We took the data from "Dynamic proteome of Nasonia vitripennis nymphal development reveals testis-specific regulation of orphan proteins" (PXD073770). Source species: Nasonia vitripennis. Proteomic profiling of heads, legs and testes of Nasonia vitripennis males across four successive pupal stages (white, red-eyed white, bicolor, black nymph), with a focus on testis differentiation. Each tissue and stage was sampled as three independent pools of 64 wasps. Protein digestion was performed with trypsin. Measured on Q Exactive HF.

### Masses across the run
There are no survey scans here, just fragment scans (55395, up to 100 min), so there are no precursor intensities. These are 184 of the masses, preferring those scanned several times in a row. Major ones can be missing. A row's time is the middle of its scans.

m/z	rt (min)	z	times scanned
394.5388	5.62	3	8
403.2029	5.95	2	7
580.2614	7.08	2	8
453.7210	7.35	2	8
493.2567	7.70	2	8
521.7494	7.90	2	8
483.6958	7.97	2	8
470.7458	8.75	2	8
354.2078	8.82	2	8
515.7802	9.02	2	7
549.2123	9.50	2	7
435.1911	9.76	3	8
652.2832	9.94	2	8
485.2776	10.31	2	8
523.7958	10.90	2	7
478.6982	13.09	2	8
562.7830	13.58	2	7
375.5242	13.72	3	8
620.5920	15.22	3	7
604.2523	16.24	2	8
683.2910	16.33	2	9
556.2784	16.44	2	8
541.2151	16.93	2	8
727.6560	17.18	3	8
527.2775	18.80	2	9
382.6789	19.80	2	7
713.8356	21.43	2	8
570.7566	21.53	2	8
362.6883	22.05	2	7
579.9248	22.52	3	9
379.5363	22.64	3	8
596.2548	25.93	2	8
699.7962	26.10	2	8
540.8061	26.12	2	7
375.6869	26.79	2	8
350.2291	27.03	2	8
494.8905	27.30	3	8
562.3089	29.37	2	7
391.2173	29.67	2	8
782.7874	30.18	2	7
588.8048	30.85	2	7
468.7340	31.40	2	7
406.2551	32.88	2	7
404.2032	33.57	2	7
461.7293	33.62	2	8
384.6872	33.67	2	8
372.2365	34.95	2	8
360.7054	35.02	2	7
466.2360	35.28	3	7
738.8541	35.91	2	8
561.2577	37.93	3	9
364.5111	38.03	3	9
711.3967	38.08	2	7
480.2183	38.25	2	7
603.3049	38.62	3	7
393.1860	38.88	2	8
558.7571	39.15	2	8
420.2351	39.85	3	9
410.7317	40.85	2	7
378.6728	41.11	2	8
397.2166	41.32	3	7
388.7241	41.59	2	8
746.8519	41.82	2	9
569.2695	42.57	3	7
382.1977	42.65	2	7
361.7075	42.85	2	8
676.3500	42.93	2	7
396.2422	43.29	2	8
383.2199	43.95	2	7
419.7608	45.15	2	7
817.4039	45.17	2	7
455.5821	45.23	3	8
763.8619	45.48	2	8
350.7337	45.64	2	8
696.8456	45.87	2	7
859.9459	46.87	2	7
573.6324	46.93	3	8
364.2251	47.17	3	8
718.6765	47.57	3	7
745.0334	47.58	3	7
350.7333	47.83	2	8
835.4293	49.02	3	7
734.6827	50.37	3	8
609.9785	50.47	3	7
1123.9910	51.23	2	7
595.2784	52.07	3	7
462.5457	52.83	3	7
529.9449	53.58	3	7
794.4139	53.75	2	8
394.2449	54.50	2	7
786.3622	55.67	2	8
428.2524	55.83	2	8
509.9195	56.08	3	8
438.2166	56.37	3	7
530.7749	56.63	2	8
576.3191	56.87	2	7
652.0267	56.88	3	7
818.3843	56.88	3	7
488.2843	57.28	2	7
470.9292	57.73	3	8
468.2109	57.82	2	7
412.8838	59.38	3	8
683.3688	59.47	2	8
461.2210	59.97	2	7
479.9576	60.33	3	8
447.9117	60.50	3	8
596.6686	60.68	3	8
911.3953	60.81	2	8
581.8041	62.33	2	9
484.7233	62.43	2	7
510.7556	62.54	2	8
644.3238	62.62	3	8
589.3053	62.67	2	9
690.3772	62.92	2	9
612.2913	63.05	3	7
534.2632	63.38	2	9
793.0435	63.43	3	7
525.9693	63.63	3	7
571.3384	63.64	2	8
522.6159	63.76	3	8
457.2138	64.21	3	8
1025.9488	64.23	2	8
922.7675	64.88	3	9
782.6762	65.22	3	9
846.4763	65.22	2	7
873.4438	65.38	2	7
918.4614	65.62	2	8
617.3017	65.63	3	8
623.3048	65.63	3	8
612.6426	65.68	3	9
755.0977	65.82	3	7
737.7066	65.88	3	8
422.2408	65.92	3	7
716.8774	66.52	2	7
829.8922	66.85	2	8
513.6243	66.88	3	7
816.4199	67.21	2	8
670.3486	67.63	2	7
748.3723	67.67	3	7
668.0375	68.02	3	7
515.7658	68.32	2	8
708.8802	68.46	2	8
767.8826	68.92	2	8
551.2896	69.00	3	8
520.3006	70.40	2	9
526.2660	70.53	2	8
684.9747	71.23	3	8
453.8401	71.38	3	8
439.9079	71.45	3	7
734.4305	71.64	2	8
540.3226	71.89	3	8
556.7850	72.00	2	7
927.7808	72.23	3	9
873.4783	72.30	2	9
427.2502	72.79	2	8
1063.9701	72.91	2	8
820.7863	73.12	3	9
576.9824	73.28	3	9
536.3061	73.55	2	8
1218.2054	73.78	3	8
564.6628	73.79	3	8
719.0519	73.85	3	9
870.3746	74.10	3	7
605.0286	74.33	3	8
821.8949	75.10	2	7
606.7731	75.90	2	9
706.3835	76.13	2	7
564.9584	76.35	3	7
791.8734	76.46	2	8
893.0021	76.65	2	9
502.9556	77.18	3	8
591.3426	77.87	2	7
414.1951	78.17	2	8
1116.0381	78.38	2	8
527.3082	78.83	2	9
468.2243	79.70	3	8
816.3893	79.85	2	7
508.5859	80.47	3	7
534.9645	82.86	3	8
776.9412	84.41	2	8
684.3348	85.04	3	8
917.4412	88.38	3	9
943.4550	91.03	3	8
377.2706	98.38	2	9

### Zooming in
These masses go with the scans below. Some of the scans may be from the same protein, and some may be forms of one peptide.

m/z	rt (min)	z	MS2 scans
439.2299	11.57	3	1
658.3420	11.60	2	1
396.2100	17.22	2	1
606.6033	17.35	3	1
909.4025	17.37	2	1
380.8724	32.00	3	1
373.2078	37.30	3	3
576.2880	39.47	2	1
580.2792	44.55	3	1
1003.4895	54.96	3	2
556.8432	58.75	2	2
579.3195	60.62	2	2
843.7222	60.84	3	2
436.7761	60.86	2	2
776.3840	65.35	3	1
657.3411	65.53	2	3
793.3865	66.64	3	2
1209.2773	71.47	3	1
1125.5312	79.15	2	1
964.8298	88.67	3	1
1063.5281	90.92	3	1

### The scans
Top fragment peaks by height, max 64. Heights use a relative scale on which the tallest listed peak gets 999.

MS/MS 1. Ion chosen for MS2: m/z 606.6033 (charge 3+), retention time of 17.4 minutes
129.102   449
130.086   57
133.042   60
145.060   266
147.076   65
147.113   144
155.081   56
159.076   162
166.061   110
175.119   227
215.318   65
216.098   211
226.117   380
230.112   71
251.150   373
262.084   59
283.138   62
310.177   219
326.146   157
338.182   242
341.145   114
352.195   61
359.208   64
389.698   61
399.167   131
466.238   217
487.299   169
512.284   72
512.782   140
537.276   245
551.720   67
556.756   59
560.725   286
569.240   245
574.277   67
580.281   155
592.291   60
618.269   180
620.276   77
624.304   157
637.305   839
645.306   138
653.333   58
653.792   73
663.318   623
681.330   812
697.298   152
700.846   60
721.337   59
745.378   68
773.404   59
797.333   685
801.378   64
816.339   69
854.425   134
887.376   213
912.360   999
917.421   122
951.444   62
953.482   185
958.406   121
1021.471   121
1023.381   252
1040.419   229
Fragment matches: y1 +R = 175.12; y2 +Y = 338.18; y4 +NQ = 580.28; y5 +G = 637.31; y6 +C[+57.0215] = 797.33; y6^2+ = 399.17; y7 +D = 912.36; y8 +Q = 1040.42; y9^2+ +P = 569.24; b2 +IH = 251.15; b3 +T = 352.20; b5 +GG = 466.24; b6 +A = 537.28; b7 +S = 624.30; b8 +G = 681.33; b9^2+ +P = 389.70; b11 +QD = 1021.47; y5-NH3 = 620.28; y8-NH3 = 1023.38; y9-NH3^2+ = 560.73; b8-H2O = 663.32; a8 = 653.33; internal SG = 145.06; internal GP = 155.08; internal TG = 159.08; internal TGG = 216.10; internal PQ = 226.12; internal GPQ = 283.14; internal PQD = 341.15; imm(C(cam)) = 133.04
Suggested sequence: IHTGGASGPQDC[+57.0215]GNQYR
Confidence: confident, 99%

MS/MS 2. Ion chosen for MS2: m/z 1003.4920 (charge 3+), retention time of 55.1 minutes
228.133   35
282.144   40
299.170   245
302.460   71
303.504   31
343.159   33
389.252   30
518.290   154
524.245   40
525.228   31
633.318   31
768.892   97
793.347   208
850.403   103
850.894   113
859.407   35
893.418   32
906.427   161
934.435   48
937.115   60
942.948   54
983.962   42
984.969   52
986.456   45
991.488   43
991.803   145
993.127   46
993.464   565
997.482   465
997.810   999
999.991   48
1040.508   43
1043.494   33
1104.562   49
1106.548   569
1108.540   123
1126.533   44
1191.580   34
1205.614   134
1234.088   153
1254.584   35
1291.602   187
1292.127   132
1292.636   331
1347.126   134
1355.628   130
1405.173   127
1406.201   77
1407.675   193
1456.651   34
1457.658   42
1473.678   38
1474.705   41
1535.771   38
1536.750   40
Fragment matches: y3 +TIR = 389.25; y4 +E = 518.29; y5 +D = 633.32; y6 +C[+57.0215] = 793.35; y7 +L = 906.43; y8 +S = 993.46; y9 +L = 1106.55; y10 +V = 1205.61; y11 +S = 1292.64; y12 +D = 1407.68; y13 +K = 1535.77; y17^2+ = 983.96; y18^2+ +L = 1040.51; y19^2+ +K = 1104.56; y22^2+ +SGD = 1234.09; y23^2+ +D = 1291.60; y24^2+ +Q = 1355.63; y25^2+ +V = 1405.17; y25^3+ = 937.12; b3 +QAV = 299.17; b14 = 1473.68; b21^2+ = 1108.54; y24-NH3^2+ = 1347.13; b3-NH3 = 282.14; b5-H2O = 524.25; b5-NH3 = 525.23; b11-NH3 = 1126.53; b12-NH3 = 1254.58; b14-NH3 = 1456.65; b17-H2O^2+ = 893.42; b18-H2O^2+ = 942.95; b19-NH3^2+ = 999.99; b20-NH3^2+ = 1043.49; prec-H2O^3+ = 997.48; prec-NH3^3+ = 997.81; internal VQ = 228.13; internal VQD = 343.16; b14-NH3 M+1 = 1457.66
Suggested sequence: QAVQDSGDKLTQSDKDSVLSLC[+57.0215]DETIR
Confidence: confident, 99%

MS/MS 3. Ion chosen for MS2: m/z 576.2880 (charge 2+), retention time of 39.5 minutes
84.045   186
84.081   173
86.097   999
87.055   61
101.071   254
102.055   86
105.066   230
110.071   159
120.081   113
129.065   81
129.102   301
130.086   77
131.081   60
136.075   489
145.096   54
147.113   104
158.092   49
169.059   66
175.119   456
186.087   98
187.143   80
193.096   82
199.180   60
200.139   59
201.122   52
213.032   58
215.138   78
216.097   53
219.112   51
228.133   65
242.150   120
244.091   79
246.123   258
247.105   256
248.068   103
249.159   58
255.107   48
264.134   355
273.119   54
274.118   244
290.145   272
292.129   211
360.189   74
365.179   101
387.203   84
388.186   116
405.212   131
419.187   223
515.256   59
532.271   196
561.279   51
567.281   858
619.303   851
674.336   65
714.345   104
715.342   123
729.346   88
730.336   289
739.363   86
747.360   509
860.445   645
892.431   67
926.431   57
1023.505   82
Fragment matches: y1 +R = 175.12; y2 +D = 290.15; y3 +E = 419.19; y4 +I = 532.27; y5 +S = 619.30; y6 +Q = 747.36; y7 +L = 860.45; y8 +Y = 1023.51; b2 +QY = 292.13; b3 +L = 405.21; y1-NH3 = 158.09; y2-NH3 = 273.12; y6-H2O = 729.35; y6-NH3 = 730.34; y6-H2O^2+ = 365.18; b2-H2O = 274.12; b3-H2O = 387.20; b3-NH3 = 388.19; b4-H2O = 515.26; a1 = 101.07; a2 = 264.13; prec-H2O^2+ = 567.28; internal SI = 201.12; internal QS = 216.10; internal LQ = 242.15; imm(E-H2O) = 84.05; imm(L/I) = 86.10; imm(E) = 102.06; imm(Y) = 136.08
Suggested sequence: QYLQSIEDR
Confidence: confident, 99%

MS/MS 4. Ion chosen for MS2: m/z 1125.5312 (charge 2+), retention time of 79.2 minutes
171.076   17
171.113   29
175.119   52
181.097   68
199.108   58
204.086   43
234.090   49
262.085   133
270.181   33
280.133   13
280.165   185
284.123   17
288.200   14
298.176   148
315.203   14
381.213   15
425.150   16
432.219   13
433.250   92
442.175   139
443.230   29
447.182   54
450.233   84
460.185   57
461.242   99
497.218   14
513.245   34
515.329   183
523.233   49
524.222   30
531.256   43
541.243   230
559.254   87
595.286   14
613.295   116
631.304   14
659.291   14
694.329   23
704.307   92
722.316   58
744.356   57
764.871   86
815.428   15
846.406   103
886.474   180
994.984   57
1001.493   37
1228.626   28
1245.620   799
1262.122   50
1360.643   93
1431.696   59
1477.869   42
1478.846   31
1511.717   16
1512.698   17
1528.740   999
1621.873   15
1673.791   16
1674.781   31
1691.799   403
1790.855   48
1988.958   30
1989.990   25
Fragment matches: y1 +R = 175.12; y2 +L = 288.20; y5 +AGV = 515.33; y8 +NAD = 815.43; y9 +A = 886.47; y10 +D = 1001.49; y12 +PF = 1245.62; y13 +D = 1360.64; y14 +A = 1431.70; y15 +P = 1528.74; y15^2+ = 764.87; y16 +Y = 1691.80; y16^2+ = 846.41; y17 +V = 1790.86; y19 +PT = 1988.96; y19^2+ = 994.98; b2 +C[+57.0215]T = 262.09; b4 +PT = 460.19; b5 +V = 559.25; b6 +Y = 722.32; y15-NH3 = 1511.72; y16-H2O = 1673.79; y16-NH3 = 1674.78; b4-H2O = 442.18; b5-H2O = 541.24; b6-H2O = 704.31; a2 = 234.09; a5 = 531.26; internal TP-CO = 171.11; internal TP-H2O = 181.10; internal TP = 199.11; internal GVL = 270.18; internal PTV-H2O = 280.17; internal PAD = 284.12; internal PTV = 298.18
Suggested sequence: C[+57.0215]TPTVYPADPFDANADAGVLR
Confidence: confident, 99%

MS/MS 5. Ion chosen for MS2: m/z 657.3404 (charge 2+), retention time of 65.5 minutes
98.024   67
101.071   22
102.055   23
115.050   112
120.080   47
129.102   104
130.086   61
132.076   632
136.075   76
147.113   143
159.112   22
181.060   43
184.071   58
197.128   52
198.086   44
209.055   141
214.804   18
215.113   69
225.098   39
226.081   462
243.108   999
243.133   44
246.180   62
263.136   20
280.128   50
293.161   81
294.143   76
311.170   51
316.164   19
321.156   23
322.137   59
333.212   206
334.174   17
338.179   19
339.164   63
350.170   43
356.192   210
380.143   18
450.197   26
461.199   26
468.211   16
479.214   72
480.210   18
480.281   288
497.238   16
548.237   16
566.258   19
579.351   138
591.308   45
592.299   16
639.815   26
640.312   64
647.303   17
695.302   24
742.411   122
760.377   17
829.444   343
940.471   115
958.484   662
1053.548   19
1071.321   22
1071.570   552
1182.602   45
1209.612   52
Fragment matches: y1 +K = 147.11; y2 +V = 246.18; y3 +S = 333.21; y4 +F = 480.28; y5 +V = 579.35; y6 +Y = 742.41; y7 +S = 829.44; y8 +E = 958.48; y9 +I = 1071.57; b2 +NQ = 243.11; b3 +I = 356.19; y1-H2O = 129.10; y1-NH3 = 130.09; y8-H2O = 940.47; y10-NH3 = 1182.60; y10-H2O^2+ = 591.31; b2-H2O = 225.10; b2-NH3 = 226.08; b3-H2O = 338.18; b3-NH3 = 339.16; b4-NH3 = 468.21; a2 = 215.11; internal IE = 243.13; internal YV = 263.14; internal VFS-H2O = 316.16; internal VFS = 334.17; internal SYV = 350.17; internal ESY = 380.14; internal ESYV = 479.21; internal SYVF = 497.24; imm(Q) = 101.07; imm(E) = 102.06; imm(F) = 120.08; imm(Y) = 136.08
Suggested sequence: NQIESYVFSVK
Confidence: confident, 99%

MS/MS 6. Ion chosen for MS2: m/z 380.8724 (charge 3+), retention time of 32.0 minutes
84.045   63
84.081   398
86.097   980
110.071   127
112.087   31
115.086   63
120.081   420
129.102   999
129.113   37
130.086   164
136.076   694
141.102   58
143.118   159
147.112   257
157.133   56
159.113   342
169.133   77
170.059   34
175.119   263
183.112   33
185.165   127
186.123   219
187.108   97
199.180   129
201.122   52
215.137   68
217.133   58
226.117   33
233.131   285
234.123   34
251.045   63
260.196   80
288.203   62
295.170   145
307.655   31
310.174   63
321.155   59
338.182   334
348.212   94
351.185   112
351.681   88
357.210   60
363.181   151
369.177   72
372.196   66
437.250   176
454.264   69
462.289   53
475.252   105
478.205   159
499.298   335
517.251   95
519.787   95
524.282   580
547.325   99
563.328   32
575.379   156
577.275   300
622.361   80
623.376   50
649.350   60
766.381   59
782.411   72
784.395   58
Fragment matches: y1 +R = 175.12; y2 +Y = 338.18; y3 +V = 437.25; y4 +S = 524.28; y6 +PY = 784.40; b3 +LKD = 357.21; b4 +P = 454.26; y2-NH3 = 321.16; y6-H2O = 766.38; imm(K-NH3) = 84.08; imm(L/I) = 86.10; imm(R-NH3) = 112.09; imm(R) = 129.11; imm(Y) = 136.08
Suggested sequence: LKDPYSVYR
Confidence: confident, 99%

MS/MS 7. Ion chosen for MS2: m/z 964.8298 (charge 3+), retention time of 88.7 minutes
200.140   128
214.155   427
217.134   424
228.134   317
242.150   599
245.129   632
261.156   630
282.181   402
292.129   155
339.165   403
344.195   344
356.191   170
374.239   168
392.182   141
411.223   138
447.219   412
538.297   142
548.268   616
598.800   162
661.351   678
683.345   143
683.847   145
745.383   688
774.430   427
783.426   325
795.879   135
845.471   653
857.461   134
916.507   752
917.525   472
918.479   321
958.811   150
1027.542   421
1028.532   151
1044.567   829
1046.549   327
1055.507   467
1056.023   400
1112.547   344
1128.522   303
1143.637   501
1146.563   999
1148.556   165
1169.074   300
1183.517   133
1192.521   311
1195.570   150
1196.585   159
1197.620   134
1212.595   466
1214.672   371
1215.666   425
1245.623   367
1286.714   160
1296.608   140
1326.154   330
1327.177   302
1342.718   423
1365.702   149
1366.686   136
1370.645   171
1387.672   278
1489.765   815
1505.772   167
Fragment matches: y3 +GGK = 261.16; y5 +GE = 447.22; y6 +T = 548.27; y7 +L = 661.35; y8 +I = 774.43; y9 +A = 845.47; y10 +A = 916.51; y11 +Q = 1044.57; y12 +V = 1143.64; y13 +A = 1214.67; y15 +GA = 1342.72; y16 +Y = 1505.77; y22^2+ = 1055.51; y23^2+ +N = 1112.55; y24^2+ +I = 1169.07; y25^2+ +S = 1212.60; y27^2+ +NL = 1326.15; b2 +QL = 242.15; b3 +N = 356.19; b7 = 783.43; b13 = 1387.67; y11-NH3 = 1027.54; b3-NH3 = 339.17; b5-H2O = 538.30; b10-H2O = 1128.52; b13-NH3 = 1370.65; a2 = 214.16; prec-H2O^3+ = 958.81; internal LN-CO = 200.14; internal LN = 228.13; internal AYG = 292.13; y13 M+1 = 1215.67
Suggested sequence: QLNLSINPDEAVAYGAAVQAAILTGEGGK + a sodium ion in place of a proton (+21.982 Da) (site open)
Confidence: fairly confident, 90%

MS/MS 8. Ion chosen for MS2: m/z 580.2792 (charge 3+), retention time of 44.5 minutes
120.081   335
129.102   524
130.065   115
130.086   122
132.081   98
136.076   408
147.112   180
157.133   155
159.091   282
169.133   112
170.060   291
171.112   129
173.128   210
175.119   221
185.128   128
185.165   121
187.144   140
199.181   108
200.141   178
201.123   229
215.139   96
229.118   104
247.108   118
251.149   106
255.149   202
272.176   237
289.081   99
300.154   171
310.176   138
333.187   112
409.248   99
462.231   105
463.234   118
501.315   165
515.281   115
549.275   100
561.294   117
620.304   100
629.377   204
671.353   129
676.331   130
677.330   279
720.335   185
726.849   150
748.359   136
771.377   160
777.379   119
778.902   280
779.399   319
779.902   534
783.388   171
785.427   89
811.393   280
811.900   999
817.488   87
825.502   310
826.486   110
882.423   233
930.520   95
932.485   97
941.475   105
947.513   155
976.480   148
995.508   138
Fragment matches: y1 +K = 147.11; y2 +Y = 310.18; y6 = 811.39; y7 +A = 882.42; y8 +L = 995.51; y12^2+ = 720.34; y1-H2O = 129.10; y1-NH3 = 130.09; a2 = 272.18; imm(Y) = 136.08; imm(W) = 159.09
Suggested sequence: WLDNNTLAEKDEYK
Confidence: fairly confident, 90%
Probable second peptide in the scan: LADIQAIC[+57.0215]EK/2 at m/z 580.80, with b2 = 185.13; b3 = 300.15; y4 = 549.28; y5 = 620.30; y8 = 976.48

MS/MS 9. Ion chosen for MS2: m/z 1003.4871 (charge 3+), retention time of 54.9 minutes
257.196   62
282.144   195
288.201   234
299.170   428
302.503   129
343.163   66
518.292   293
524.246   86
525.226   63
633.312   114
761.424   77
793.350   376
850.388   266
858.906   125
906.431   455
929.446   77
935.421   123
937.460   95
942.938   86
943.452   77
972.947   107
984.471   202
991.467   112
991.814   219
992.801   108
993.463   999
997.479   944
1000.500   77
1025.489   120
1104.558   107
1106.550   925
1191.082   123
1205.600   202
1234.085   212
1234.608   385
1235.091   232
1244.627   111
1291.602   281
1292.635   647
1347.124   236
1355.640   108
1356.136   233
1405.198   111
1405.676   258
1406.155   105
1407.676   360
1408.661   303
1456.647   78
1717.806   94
The same precursor as scan 2 and at about the same time. The peaks in common include scan 2's y10, y11, y12, y19^2+, y22^2+, y23^2+, y24^2+ and y25^2+.
Fragment matches: y2 +IR = 288.20; y4 +ET = 518.29; y5 +D = 633.31; y6 +C[+57.0215] = 793.35; y7 +L = 906.43; y8 +S = 993.46; y9 +L = 1106.55; y10 +V = 1205.60; y11 +S = 1292.64; y12 +D = 1407.68; y19^2+ = 1104.56; y22^2+ +SGD = 1234.09; y23^2+ +D = 1291.60; y24^2+ +Q = 1355.64; y25^2+ +V = 1405.20; b3 +QAV = 299.17; b9 = 929.45; b16^2+ = 858.91; y24-NH3^2+ = 1347.12; b3-NH3 = 282.14; b5-H2O = 524.25; b5-NH3 = 525.23; b10-NH3 = 1025.49; b14-NH3 = 1456.65; b16-NH3^2+ = 850.39; b18-H2O^2+ = 942.94; b18-NH3^2+ = 943.45; b26-H2O^2+ = 1408.66; prec-H2O^3+ = 997.48; y24^2+ M+1 = 1356.14
Suggested sequence: QAVQDSGDKLTQSDKDSVLSLC[+57.0215]DETIR
Confidence: confident, 99%

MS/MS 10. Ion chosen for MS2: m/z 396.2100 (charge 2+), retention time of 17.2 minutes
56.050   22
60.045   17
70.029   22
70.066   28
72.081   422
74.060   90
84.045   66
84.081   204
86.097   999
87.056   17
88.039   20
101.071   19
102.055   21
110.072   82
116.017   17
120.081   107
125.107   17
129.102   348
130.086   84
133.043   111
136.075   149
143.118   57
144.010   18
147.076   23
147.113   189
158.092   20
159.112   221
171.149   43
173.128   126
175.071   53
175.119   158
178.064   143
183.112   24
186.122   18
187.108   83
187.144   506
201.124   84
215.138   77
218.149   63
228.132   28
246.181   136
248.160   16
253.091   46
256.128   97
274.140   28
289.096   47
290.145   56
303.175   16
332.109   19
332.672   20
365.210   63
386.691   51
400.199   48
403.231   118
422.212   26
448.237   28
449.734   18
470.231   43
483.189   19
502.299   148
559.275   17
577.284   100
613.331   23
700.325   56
Fragment matches: y1 +K = 147.11; y2 +V = 246.18; y4 +SD = 448.24; y5 +E = 577.28; b2 +TL = 215.14; y1-H2O = 129.10; y1-NH3 = 130.09; y5-H2O = 559.28; a1 = 74.06; a2 = 187.14; internal ESD = 332.11; imm(S) = 60.05; imm(V) = 72.08; imm(E-H2O) = 84.05; imm(K-NH3) = 84.08; imm(L/I) = 86.10; imm(D) = 88.04; imm(E) = 102.06
Suggested sequence: TLESDVK
Confidence: fairly confident, 95%

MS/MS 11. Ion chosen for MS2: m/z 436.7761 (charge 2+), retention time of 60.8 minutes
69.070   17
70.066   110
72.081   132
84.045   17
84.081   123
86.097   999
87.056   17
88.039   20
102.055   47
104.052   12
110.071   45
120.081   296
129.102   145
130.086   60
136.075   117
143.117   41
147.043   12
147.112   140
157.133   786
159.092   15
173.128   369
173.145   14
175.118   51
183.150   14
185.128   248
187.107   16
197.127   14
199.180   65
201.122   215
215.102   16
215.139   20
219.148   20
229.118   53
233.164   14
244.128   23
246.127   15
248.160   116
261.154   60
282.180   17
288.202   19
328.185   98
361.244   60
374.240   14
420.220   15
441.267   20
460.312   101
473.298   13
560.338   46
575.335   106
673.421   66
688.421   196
Fragment matches: y1 +K = 147.11; y2 +T = 248.16; y3 +L = 361.24; y4 +V = 460.31; y5 +D = 575.34; y6 +I = 688.42; b2 +AI = 185.13; y1-H2O = 129.10; y1-NH3 = 130.09; a2 = 157.13; internal DV-CO = 187.11; internal LT-H2O = 197.13; internal ID-CO = 201.12; internal DV = 215.10; internal LT = 215.14; internal ID = 229.12; internal IDV = 328.19; internal IIDV = 441.27; imm(V) = 72.08; imm(K-NH3) = 84.08; imm(L/I) = 86.10; imm(D) = 88.04
Suggested sequence: AIIDVLTK
Confidence: confident, 99%

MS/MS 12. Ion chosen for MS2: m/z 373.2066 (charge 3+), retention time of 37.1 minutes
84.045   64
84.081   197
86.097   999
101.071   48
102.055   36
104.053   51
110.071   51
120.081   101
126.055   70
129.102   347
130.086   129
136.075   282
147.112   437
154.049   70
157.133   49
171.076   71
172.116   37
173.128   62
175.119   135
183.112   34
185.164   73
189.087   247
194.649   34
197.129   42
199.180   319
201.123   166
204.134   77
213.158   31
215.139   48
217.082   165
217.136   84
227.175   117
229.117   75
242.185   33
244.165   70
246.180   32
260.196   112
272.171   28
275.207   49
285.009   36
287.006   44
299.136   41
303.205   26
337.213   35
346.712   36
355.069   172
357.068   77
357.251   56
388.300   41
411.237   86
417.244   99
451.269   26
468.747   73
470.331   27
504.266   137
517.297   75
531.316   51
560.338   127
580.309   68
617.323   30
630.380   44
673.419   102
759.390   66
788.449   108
Fragment matches: y1 +K = 147.11; y2 +K = 275.21; y3^2+ +I = 194.65; y5 +GD = 560.34; y6 +L = 673.42; y6^2+ = 337.21; y7 +D = 788.45; y8^2+ +I = 451.27; b2 +SE = 217.08; y1-H2O = 129.10; y1-NH3 = 130.09; a2 = 189.09; imm(E-H2O) = 84.05; imm(K-NH3) = 84.08; imm(L/I) = 86.10; imm(E) = 102.06
Suggested sequence: SEIDLGDIKK
Confidence: confident, 99%

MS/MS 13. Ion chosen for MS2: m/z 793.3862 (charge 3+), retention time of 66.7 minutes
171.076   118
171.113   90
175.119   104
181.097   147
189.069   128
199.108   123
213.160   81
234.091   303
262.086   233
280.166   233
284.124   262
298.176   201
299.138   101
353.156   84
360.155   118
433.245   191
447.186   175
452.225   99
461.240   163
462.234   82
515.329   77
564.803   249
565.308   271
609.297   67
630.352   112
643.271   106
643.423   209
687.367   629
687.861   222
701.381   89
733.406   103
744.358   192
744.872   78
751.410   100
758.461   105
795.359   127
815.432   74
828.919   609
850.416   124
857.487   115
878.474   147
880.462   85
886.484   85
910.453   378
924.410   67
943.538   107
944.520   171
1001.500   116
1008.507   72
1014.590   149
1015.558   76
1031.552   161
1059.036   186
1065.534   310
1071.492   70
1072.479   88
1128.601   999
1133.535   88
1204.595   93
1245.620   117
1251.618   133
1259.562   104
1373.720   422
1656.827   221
Relative to scan 4, this peptide measures about 128.09 Da heavier. Shared peaks include that scan's b2. Moved by the same mass, divided by the ion's charge: scan 4's y5 to 643.42 (y6 here), y8 to 943.54 (y9 here), y12 to 1373.72 (y13 here), y15 to 1656.83 (y16 here), y15^2+ to 828.92 (y16^2+ here).
Fragment matches: y6 = 643.42; y7 +D = 758.46; y9 +NA = 943.54; y11^2+ +DA = 565.31; y13 +PF = 1373.72; y13^2+ = 687.37; y14^2+ +D = 744.87; y16 +PA = 1656.83; y16^2+ = 828.92; y17^2+ +Y = 910.45; y20^2+ +PTV = 1059.04; b2 +C[+57.0215]T = 262.09; y19-H2O^2+ = 1001.50; a2 = 234.09; internal PTV-H2O = 280.17; internal PAD = 284.12; internal PTV = 298.18; internal DPF = 360.16; internal YPAD = 447.19; internal PTVY = 461.24; internal PADPFD = 643.27
Suggested sequence: C[+57.0215]TPTVYPADPFDANADAGVLRK
Confidence: fairly confident, 90%

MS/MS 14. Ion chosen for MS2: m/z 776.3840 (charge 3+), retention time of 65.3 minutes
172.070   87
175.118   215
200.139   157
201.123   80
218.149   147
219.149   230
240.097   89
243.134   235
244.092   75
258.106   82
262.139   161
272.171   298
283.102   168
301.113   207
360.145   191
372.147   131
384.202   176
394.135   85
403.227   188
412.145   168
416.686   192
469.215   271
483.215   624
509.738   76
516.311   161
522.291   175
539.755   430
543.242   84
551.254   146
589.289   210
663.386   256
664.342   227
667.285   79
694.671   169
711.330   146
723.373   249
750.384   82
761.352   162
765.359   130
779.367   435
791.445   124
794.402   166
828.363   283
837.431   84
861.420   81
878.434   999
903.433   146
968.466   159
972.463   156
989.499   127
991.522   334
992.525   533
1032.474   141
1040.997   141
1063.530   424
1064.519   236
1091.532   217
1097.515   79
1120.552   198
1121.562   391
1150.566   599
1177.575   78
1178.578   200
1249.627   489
Fragment matches: y2 +DK = 262.14; y4 +FL = 522.29; y7 +SLD = 837.43; y9 +PE = 1063.53; y10 +S = 1150.57; y11 +V = 1249.63; y13^2+ +HL = 750.38; y17^2+ = 972.46; y18^2+ +H = 1041.00; b3 +FVH = 384.20; b7 = 828.36; b8^2+ +H = 483.22; b9^2+ +L = 539.76; b10 +V = 1177.58; b10^2+ = 589.29; b16^2+ = 903.43; y18-NH3^2+ = 1032.47; a2 = 219.15
Suggested sequence: FVHSDNQHLVSPESLDFLDK
Confidence: confident, 99%

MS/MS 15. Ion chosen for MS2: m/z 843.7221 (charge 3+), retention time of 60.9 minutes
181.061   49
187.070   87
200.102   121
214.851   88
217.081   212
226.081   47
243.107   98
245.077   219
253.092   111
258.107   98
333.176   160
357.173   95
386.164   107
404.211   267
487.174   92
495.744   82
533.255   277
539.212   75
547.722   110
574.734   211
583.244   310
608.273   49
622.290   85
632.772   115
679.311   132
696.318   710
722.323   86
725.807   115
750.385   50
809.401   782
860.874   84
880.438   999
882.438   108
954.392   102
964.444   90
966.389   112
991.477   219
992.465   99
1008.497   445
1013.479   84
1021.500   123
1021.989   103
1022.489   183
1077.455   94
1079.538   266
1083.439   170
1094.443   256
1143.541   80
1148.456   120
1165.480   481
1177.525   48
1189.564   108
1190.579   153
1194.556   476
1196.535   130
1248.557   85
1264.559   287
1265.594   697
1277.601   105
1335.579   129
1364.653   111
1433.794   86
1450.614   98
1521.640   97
Fragment matches: y3 +GEK = 333.18; y4 +A = 404.21; y5 +E = 533.26; y6 +Y = 696.32; y7 +L = 809.40; y8 +A = 880.44; y9 +Q = 1008.50; y10 +A = 1079.54; y11 +D = 1194.56; y12 +A = 1265.59; y13 +V = 1364.65; y20^2+ = 1021.99; b2 +DE = 245.08; b4 +NQ = 487.17; b9 = 966.39; b10 +Q = 1094.44; b10^2+ = 547.72; b11 +A = 1165.48; b11^2+ = 583.24; b12 +V = 1264.56; b12^2+ = 632.77; b13 +A = 1335.58; b14 +D = 1450.61; b14^2+ = 725.81; b15 +A = 1521.64; b17^2+ +QA = 860.87; y9-NH3 = 991.48; y9-H2O^2+ = 495.74; y11-NH3 = 1177.53; y12-NH3 = 1248.56; y20-NH3^2+ = 1013.48; b10-NH3^2+ = 539.21; b11-NH3 = 1148.46; b11-NH3^2+ = 574.73; a2 = 217.08; internal AD = 187.07; internal AQ = 200.10; internal NQ = 243.11; internal DH = 253.09; internal ADA = 258.11; internal AVAD = 357.17; internal ADAQ = 386.16; y20^2+ M+1 = 1022.49
Suggested sequence: DENQGVDHAQAVADAQALYEAGEK
Confidence: confident, 99%

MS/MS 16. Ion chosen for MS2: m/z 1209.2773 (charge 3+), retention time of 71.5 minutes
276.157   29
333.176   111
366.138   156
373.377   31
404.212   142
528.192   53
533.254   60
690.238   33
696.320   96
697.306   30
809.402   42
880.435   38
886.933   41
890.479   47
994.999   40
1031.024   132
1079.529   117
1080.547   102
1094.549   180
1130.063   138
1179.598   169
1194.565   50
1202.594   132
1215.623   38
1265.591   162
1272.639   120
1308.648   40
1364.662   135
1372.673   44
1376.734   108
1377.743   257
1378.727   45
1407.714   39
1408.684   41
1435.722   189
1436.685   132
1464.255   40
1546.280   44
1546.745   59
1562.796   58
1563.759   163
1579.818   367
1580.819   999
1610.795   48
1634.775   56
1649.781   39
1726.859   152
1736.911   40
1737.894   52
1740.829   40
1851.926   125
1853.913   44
Fragment matches: y2 +EK = 276.16; y3 +G = 333.18; y4 +A = 404.21; y5 +E = 533.25; y6 +Y = 696.32; y7 +L = 809.40; y8 +A = 880.44; y10 +AQ = 1079.53; y11 +D = 1194.57; y12 +A = 1265.59; y13 +V = 1364.66; y14 +A = 1435.72; y15 +Q = 1563.76; y16 +A = 1634.78; b14 = 1580.82; b16 +GV = 1736.91; b17 +D = 1851.93; b18^2+ +H = 995.00; b20^2+ +AQ = 1094.55; b21^2+ +A = 1130.06; b22^2+ +V = 1179.60; b24^2+ +AD = 1272.64; b27^2+ +AQA = 1407.71; b28^2+ +L = 1464.26; y15-NH3 = 1546.75; b14-H2O = 1562.80; prec-NH3^3+ = 1202.59
Suggested sequence: LLVSLVQANRDENQGVDHAQAVADAQALYEAGEK via the M+3 peak
Confidence: confident, 98%

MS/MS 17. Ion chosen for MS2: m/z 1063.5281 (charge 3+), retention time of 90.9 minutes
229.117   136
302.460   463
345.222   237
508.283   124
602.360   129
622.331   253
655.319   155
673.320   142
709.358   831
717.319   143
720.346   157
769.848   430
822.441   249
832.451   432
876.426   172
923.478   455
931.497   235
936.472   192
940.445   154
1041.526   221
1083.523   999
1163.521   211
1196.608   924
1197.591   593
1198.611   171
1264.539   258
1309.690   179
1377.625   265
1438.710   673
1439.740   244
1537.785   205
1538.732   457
Fragment matches: y3 +GIR = 345.22; y4 +Y = 508.28; y5 +N = 622.33; y6 +S = 709.36; y7 +L = 822.44; y8 +T = 923.48; y9 +C[+57.0215] = 1083.52; y10 +L = 1196.61; y11 +I = 1309.69; y12 +E = 1438.71; y13 +V = 1537.79; b9 = 936.47; b15^2+ = 769.85; b18^2+ +LVE = 940.45; internal VE = 229.12
Suggested sequence: ELHDAISGLGTDEEALVEILC[+57.0215]TLSNYGIR
Confidence: fairly confident, 90%

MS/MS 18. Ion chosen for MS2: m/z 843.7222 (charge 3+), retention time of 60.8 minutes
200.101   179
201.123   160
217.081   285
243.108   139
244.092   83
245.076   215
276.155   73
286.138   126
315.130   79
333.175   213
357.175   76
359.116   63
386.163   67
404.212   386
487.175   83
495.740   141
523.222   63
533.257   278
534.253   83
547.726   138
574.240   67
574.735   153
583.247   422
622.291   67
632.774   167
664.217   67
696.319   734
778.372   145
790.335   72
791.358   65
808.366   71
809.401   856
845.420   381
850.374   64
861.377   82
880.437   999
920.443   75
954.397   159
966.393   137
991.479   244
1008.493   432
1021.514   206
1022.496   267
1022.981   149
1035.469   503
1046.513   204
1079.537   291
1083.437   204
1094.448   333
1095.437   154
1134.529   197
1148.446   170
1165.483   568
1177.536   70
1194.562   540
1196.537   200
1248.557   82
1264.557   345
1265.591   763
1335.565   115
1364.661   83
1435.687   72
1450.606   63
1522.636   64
Same precursor as scan 15 and at about the same time. The peaks in common include scan 15's y6, y7, y8, y9, y10, y11, y12 and y13.
Fragment matches: y2 +EK = 276.16; y3 +G = 333.18; y4 +A = 404.21; y5 +E = 533.26; y6 +Y = 696.32; y7 +L = 809.40; y8 +A = 880.44; y9 +Q = 1008.49; y10 +A = 1079.54; y11 +D = 1194.56; y12 +A = 1265.59; y13 +V = 1364.66; y14 +A = 1435.69; b2 +DE = 245.08; b3 +N = 359.12; b4 +Q = 487.18; b9 = 966.39; b10 +Q = 1094.45; b10^2+ = 547.73; b11 +A = 1165.48; b11^2+ = 583.25; b12 +V = 1264.56; b12^2+ = 632.77; b14 +AD = 1450.61; y9-NH3 = 991.48; y9-H2O^2+ = 495.74; y11-NH3 = 1177.54; y12-NH3 = 1248.56; y22-NH3^2+ = 1134.53; b11-NH3 = 1148.45; b11-H2O^2+ = 574.24; b11-NH3^2+ = 574.74; a2 = 217.08; internal AQ = 200.10; internal NQ = 243.11; internal EN = 244.09; internal VAD = 286.14; internal DAQ = 315.13; internal AVAD = 357.18; internal ADAQ = 386.16
Suggested sequence: DENQGVDHAQAVADAQALYEAGEK
Confidence: confident, 99%

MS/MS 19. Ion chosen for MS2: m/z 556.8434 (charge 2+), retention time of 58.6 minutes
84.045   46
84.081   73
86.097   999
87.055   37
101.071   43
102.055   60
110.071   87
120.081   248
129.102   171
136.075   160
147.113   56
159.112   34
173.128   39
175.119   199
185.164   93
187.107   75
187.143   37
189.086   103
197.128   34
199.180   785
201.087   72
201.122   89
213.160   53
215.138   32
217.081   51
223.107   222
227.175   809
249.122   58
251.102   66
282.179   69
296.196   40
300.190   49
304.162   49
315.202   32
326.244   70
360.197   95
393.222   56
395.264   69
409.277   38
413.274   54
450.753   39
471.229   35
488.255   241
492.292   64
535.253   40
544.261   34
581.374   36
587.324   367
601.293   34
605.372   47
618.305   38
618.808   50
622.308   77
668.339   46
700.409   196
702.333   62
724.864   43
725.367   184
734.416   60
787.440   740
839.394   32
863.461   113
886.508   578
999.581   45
Fragment matches: y1 +R = 175.12; y3 +AN = 360.20; y4 +Q = 488.26; y5 +V = 587.32; y6 +L = 700.41; y7 +S = 787.44; y8 +V = 886.51; b2 +LL = 227.18; b3 +V = 326.24; b4 +S = 413.27; y4-NH3 = 471.23; b4-H2O = 395.26; a2 = 199.18; internal VS-CO = 159.11; internal SL-CO = 173.13; internal LV-CO = 185.16; internal VS = 187.11; internal SL = 201.12; internal LV = 213.16; internal LVS-H2O = 282.18; internal LVS = 300.19; imm(Q-NH3) = 84.05; imm(L/I) = 86.10; imm(N) = 87.06; imm(Q) = 101.07
Suggested sequence: LLVSLVQANR
Confidence: confident, 99%

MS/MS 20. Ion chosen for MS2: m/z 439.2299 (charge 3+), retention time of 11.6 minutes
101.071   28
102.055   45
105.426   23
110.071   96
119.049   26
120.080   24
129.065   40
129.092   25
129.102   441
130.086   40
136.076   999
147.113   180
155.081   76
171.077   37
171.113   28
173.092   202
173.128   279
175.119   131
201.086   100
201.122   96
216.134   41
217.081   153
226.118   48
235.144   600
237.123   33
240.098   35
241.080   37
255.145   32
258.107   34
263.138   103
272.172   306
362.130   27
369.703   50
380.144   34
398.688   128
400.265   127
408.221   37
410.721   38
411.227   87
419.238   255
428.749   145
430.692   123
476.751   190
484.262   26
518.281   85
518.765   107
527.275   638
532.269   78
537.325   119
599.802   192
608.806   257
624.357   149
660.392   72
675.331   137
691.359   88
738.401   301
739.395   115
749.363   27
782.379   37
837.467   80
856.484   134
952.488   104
Fragment matches: y1 +R = 175.12; y2 +P = 272.17; y3 +K = 400.27; y4 +H = 537.33; y5 +S = 624.36; y6 +N = 738.40; y6^2+ = 369.70; y7 +V = 837.47; y7^2+ = 419.24; y8 +D = 952.49; y8^2+ = 476.75; y9^2+ +T = 527.28; y10^2+ +Y = 608.81; b2 +VY = 263.14; y2-NH3 = 255.15; y7-NH3^2+ = 410.72; y9-NH3^2+ = 518.77; y10-H2O^2+ = 599.80; a2 = 235.14; internal TD = 217.08; internal YTD = 380.14; imm(H) = 110.07; imm(Y) = 136.08
Suggested sequence: VYTDVNSHKPR
Confidence: confident, 99%

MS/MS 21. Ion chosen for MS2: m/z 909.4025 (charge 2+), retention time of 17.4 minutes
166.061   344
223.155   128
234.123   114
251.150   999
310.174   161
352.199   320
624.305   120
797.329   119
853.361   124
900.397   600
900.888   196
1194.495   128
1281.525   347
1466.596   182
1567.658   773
Same neutral mass as scan 1, in a different charge state and at about the same time. Shared peaks include that scan's b2, b3, b7 and y6.
Fragment matches: y6 = 797.33; y10 = 1194.50; y11 +S = 1281.53; y14 +GGA = 1466.60; y15 +T = 1567.66; b2 +IH = 251.15; b3 +T = 352.20; b7 = 624.31; a2 = 223.16; prec-H2O^2+ = 900.40; prec-NH3^2+ = 900.89
Suggested sequence: IHTGGASGPQDC[+57.0215]GNQYR
Confidence: fairly confident, 90%

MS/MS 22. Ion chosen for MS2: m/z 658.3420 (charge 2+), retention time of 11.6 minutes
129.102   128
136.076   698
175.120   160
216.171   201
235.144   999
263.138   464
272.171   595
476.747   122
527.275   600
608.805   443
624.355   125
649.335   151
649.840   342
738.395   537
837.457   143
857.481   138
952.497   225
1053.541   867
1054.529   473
Same neutral mass as scan 20, in a different charge state and at about the same time. Recurring here: that scan's y2, y5, y6, y7, y8, y8^2+, y9^2+ and y10^2+.
Fragment matches: y1 +R = 175.12; y2 +P = 272.17; y5 +SHK = 624.36; y6 +N = 738.40; y7 +V = 837.46; y8 +D = 952.50; y8^2+ = 476.75; y9 +T = 1053.54; y9^2+ = 527.28; y10^2+ +Y = 608.81; b2 +VY = 263.14; a2 = 235.14; prec-H2O^2+ = 649.34; prec-NH3^2+ = 649.84; imm(Y) = 136.08
Suggested sequence: VYTDVNSHKPR
Confidence: confident, 99%

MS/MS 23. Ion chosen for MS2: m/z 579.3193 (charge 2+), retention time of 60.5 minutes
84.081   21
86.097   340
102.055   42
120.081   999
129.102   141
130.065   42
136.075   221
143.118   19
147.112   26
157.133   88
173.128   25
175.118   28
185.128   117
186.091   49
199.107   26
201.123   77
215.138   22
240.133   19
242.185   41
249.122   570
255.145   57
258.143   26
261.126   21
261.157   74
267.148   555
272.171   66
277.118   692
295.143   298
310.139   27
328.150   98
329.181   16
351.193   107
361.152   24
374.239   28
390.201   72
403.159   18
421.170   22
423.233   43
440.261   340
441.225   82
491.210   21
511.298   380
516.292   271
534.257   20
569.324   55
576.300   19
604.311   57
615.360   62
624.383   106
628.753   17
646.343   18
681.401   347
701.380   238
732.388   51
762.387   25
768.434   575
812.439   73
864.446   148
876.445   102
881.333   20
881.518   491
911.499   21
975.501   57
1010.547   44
Fragment matches: y1 +R = 175.12; y2 +P = 272.17; y4 +PA = 440.26; y5 +A = 511.30; y6 +I = 624.38; y7 +G = 681.40; y8 +S = 768.43; y9 +L = 881.52; b2 +FE = 277.12; b3 +L = 390.20; b5 +SG = 534.26; y2-NH3 = 255.15; y4-NH3 = 423.23; a2 = 249.12; internal IA-CO = 157.13; internal LS-CO = 173.13; internal IA = 185.13; internal LS = 201.12; internal APA = 240.13; internal LSG = 258.14; internal SGIA = 329.18; imm(L/I) = 86.10; imm(E) = 102.06; imm(F) = 120.08
Suggested sequence: FELSGIAPAPR
Confidence: confident, 99%

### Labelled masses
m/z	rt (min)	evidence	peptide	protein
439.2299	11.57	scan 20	VYTDVNSHKPR	Casein kinase II subunit alpha (A0A7M7QKY4)
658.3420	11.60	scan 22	VYTDVNSHKPR	Casein kinase II subunit alpha (A0A7M7QKY4)
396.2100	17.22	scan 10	TLESDVK	Annexin (A0A7M7GD71)
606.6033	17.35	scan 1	IHTGGASGPQDC[+57.0215]GNQYR	Uncharacterized protein (A0A7M7T795)
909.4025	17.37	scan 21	IHTGGASGPQDC[+57.0215]GNQYR	Uncharacterized protein (A0A7M7T795)
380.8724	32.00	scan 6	LKDPYSVYR	Succinate dehydrogenase [ubiquinone] iron-sulfur subunit, mitochondrial (A0A7M6URY8)
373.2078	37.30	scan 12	SEIDLGDIKK	Annexin (A0A7M7GD71)
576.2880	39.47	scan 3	QYLQSIEDR	Succinate dehydrogenase [ubiquinone] iron-sulfur subunit, mitochondrial (A0A7M6URY8)
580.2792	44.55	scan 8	WLDNNTLAEKDEYK	Uncharacterized protein (A0A7M7T795)
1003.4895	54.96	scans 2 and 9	QAVQDSGDKLTQSDKDSVLSLC[+57.0215]DETIR	Uncharacterized protein (A0A7M7T795)
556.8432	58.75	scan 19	LLVSLVQANR	Annexin (A0A7M7GD71)
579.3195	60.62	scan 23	FELSGIAPAPR	Uncharacterized protein (A0A7M7T795)
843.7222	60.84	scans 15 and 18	DENQGVDHAQAVADAQALYEAGEK	Annexin (A0A7M7GD71)
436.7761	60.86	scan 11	AIIDVLTK	Annexin (A0A7M7GD71)
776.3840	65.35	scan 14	FVHSDNQHLVSPESLDFLDK	Casein kinase II subunit alpha (A0A7M7QKY4)
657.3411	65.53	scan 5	NQIESYVFSVK	Uncharacterized protein (A0A7M7T795)
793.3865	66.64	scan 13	C[+57.0215]TPTVYPADPFDANADAGVLRK	Annexin (A0A7M7GD71)
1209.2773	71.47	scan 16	LLVSLVQANRDENQGVDHAQAVADAQALYEAGEK via the M+3 peak	Annexin (A0A7M7GD71)
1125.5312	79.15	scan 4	C[+57.0215]TPTVYPADPFDANADAGVLR	Annexin (A0A7M7GD71)
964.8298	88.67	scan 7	QLNLSINPDEAVAYGAAVQAAILTGEGGK with a sodium ion in place of a proton (+21.982 Da) (unlocalised)	Uncharacterized protein (A0A7M7T795)
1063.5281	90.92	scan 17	ELHDAISGLGTDEEALVEILC[+57.0215]TLSNYGIR	Annexin (A0A7M7GD71)

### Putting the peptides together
- Scans 1, 2, 5, 7, 8, 9, 21 and 23: 6 peptides of Uncharacterized protein (A0A7M7T795). These scans cover residues 378-406, 481-491, 562-613 and 630-646 of its 661 residues.
- Scans 3 and 6: 2 peptides of Succinate dehydrogenase [ubiquinone] iron-sulfur subunit, mitochondrial (A0A7M6URY8). These scans cover residues 166-174 and 231-239 of its 276 residues.
- Scans 4, 10, 11, 12, 13, 15, 16, 17, 18 and 19: 9 peptides of Annexin (100113651, A0A7M7GD71). These scans cover residues 11-32, 43-50, 101-129, 142-148, 158-191 and 283-292 of its 324 residues.
- Scans 14, 20 and 22: 2 peptides of Casein kinase II subunit alpha (A0A7M7QKY4). These scans cover residues 9-19 and 282-301 of its 420 residues.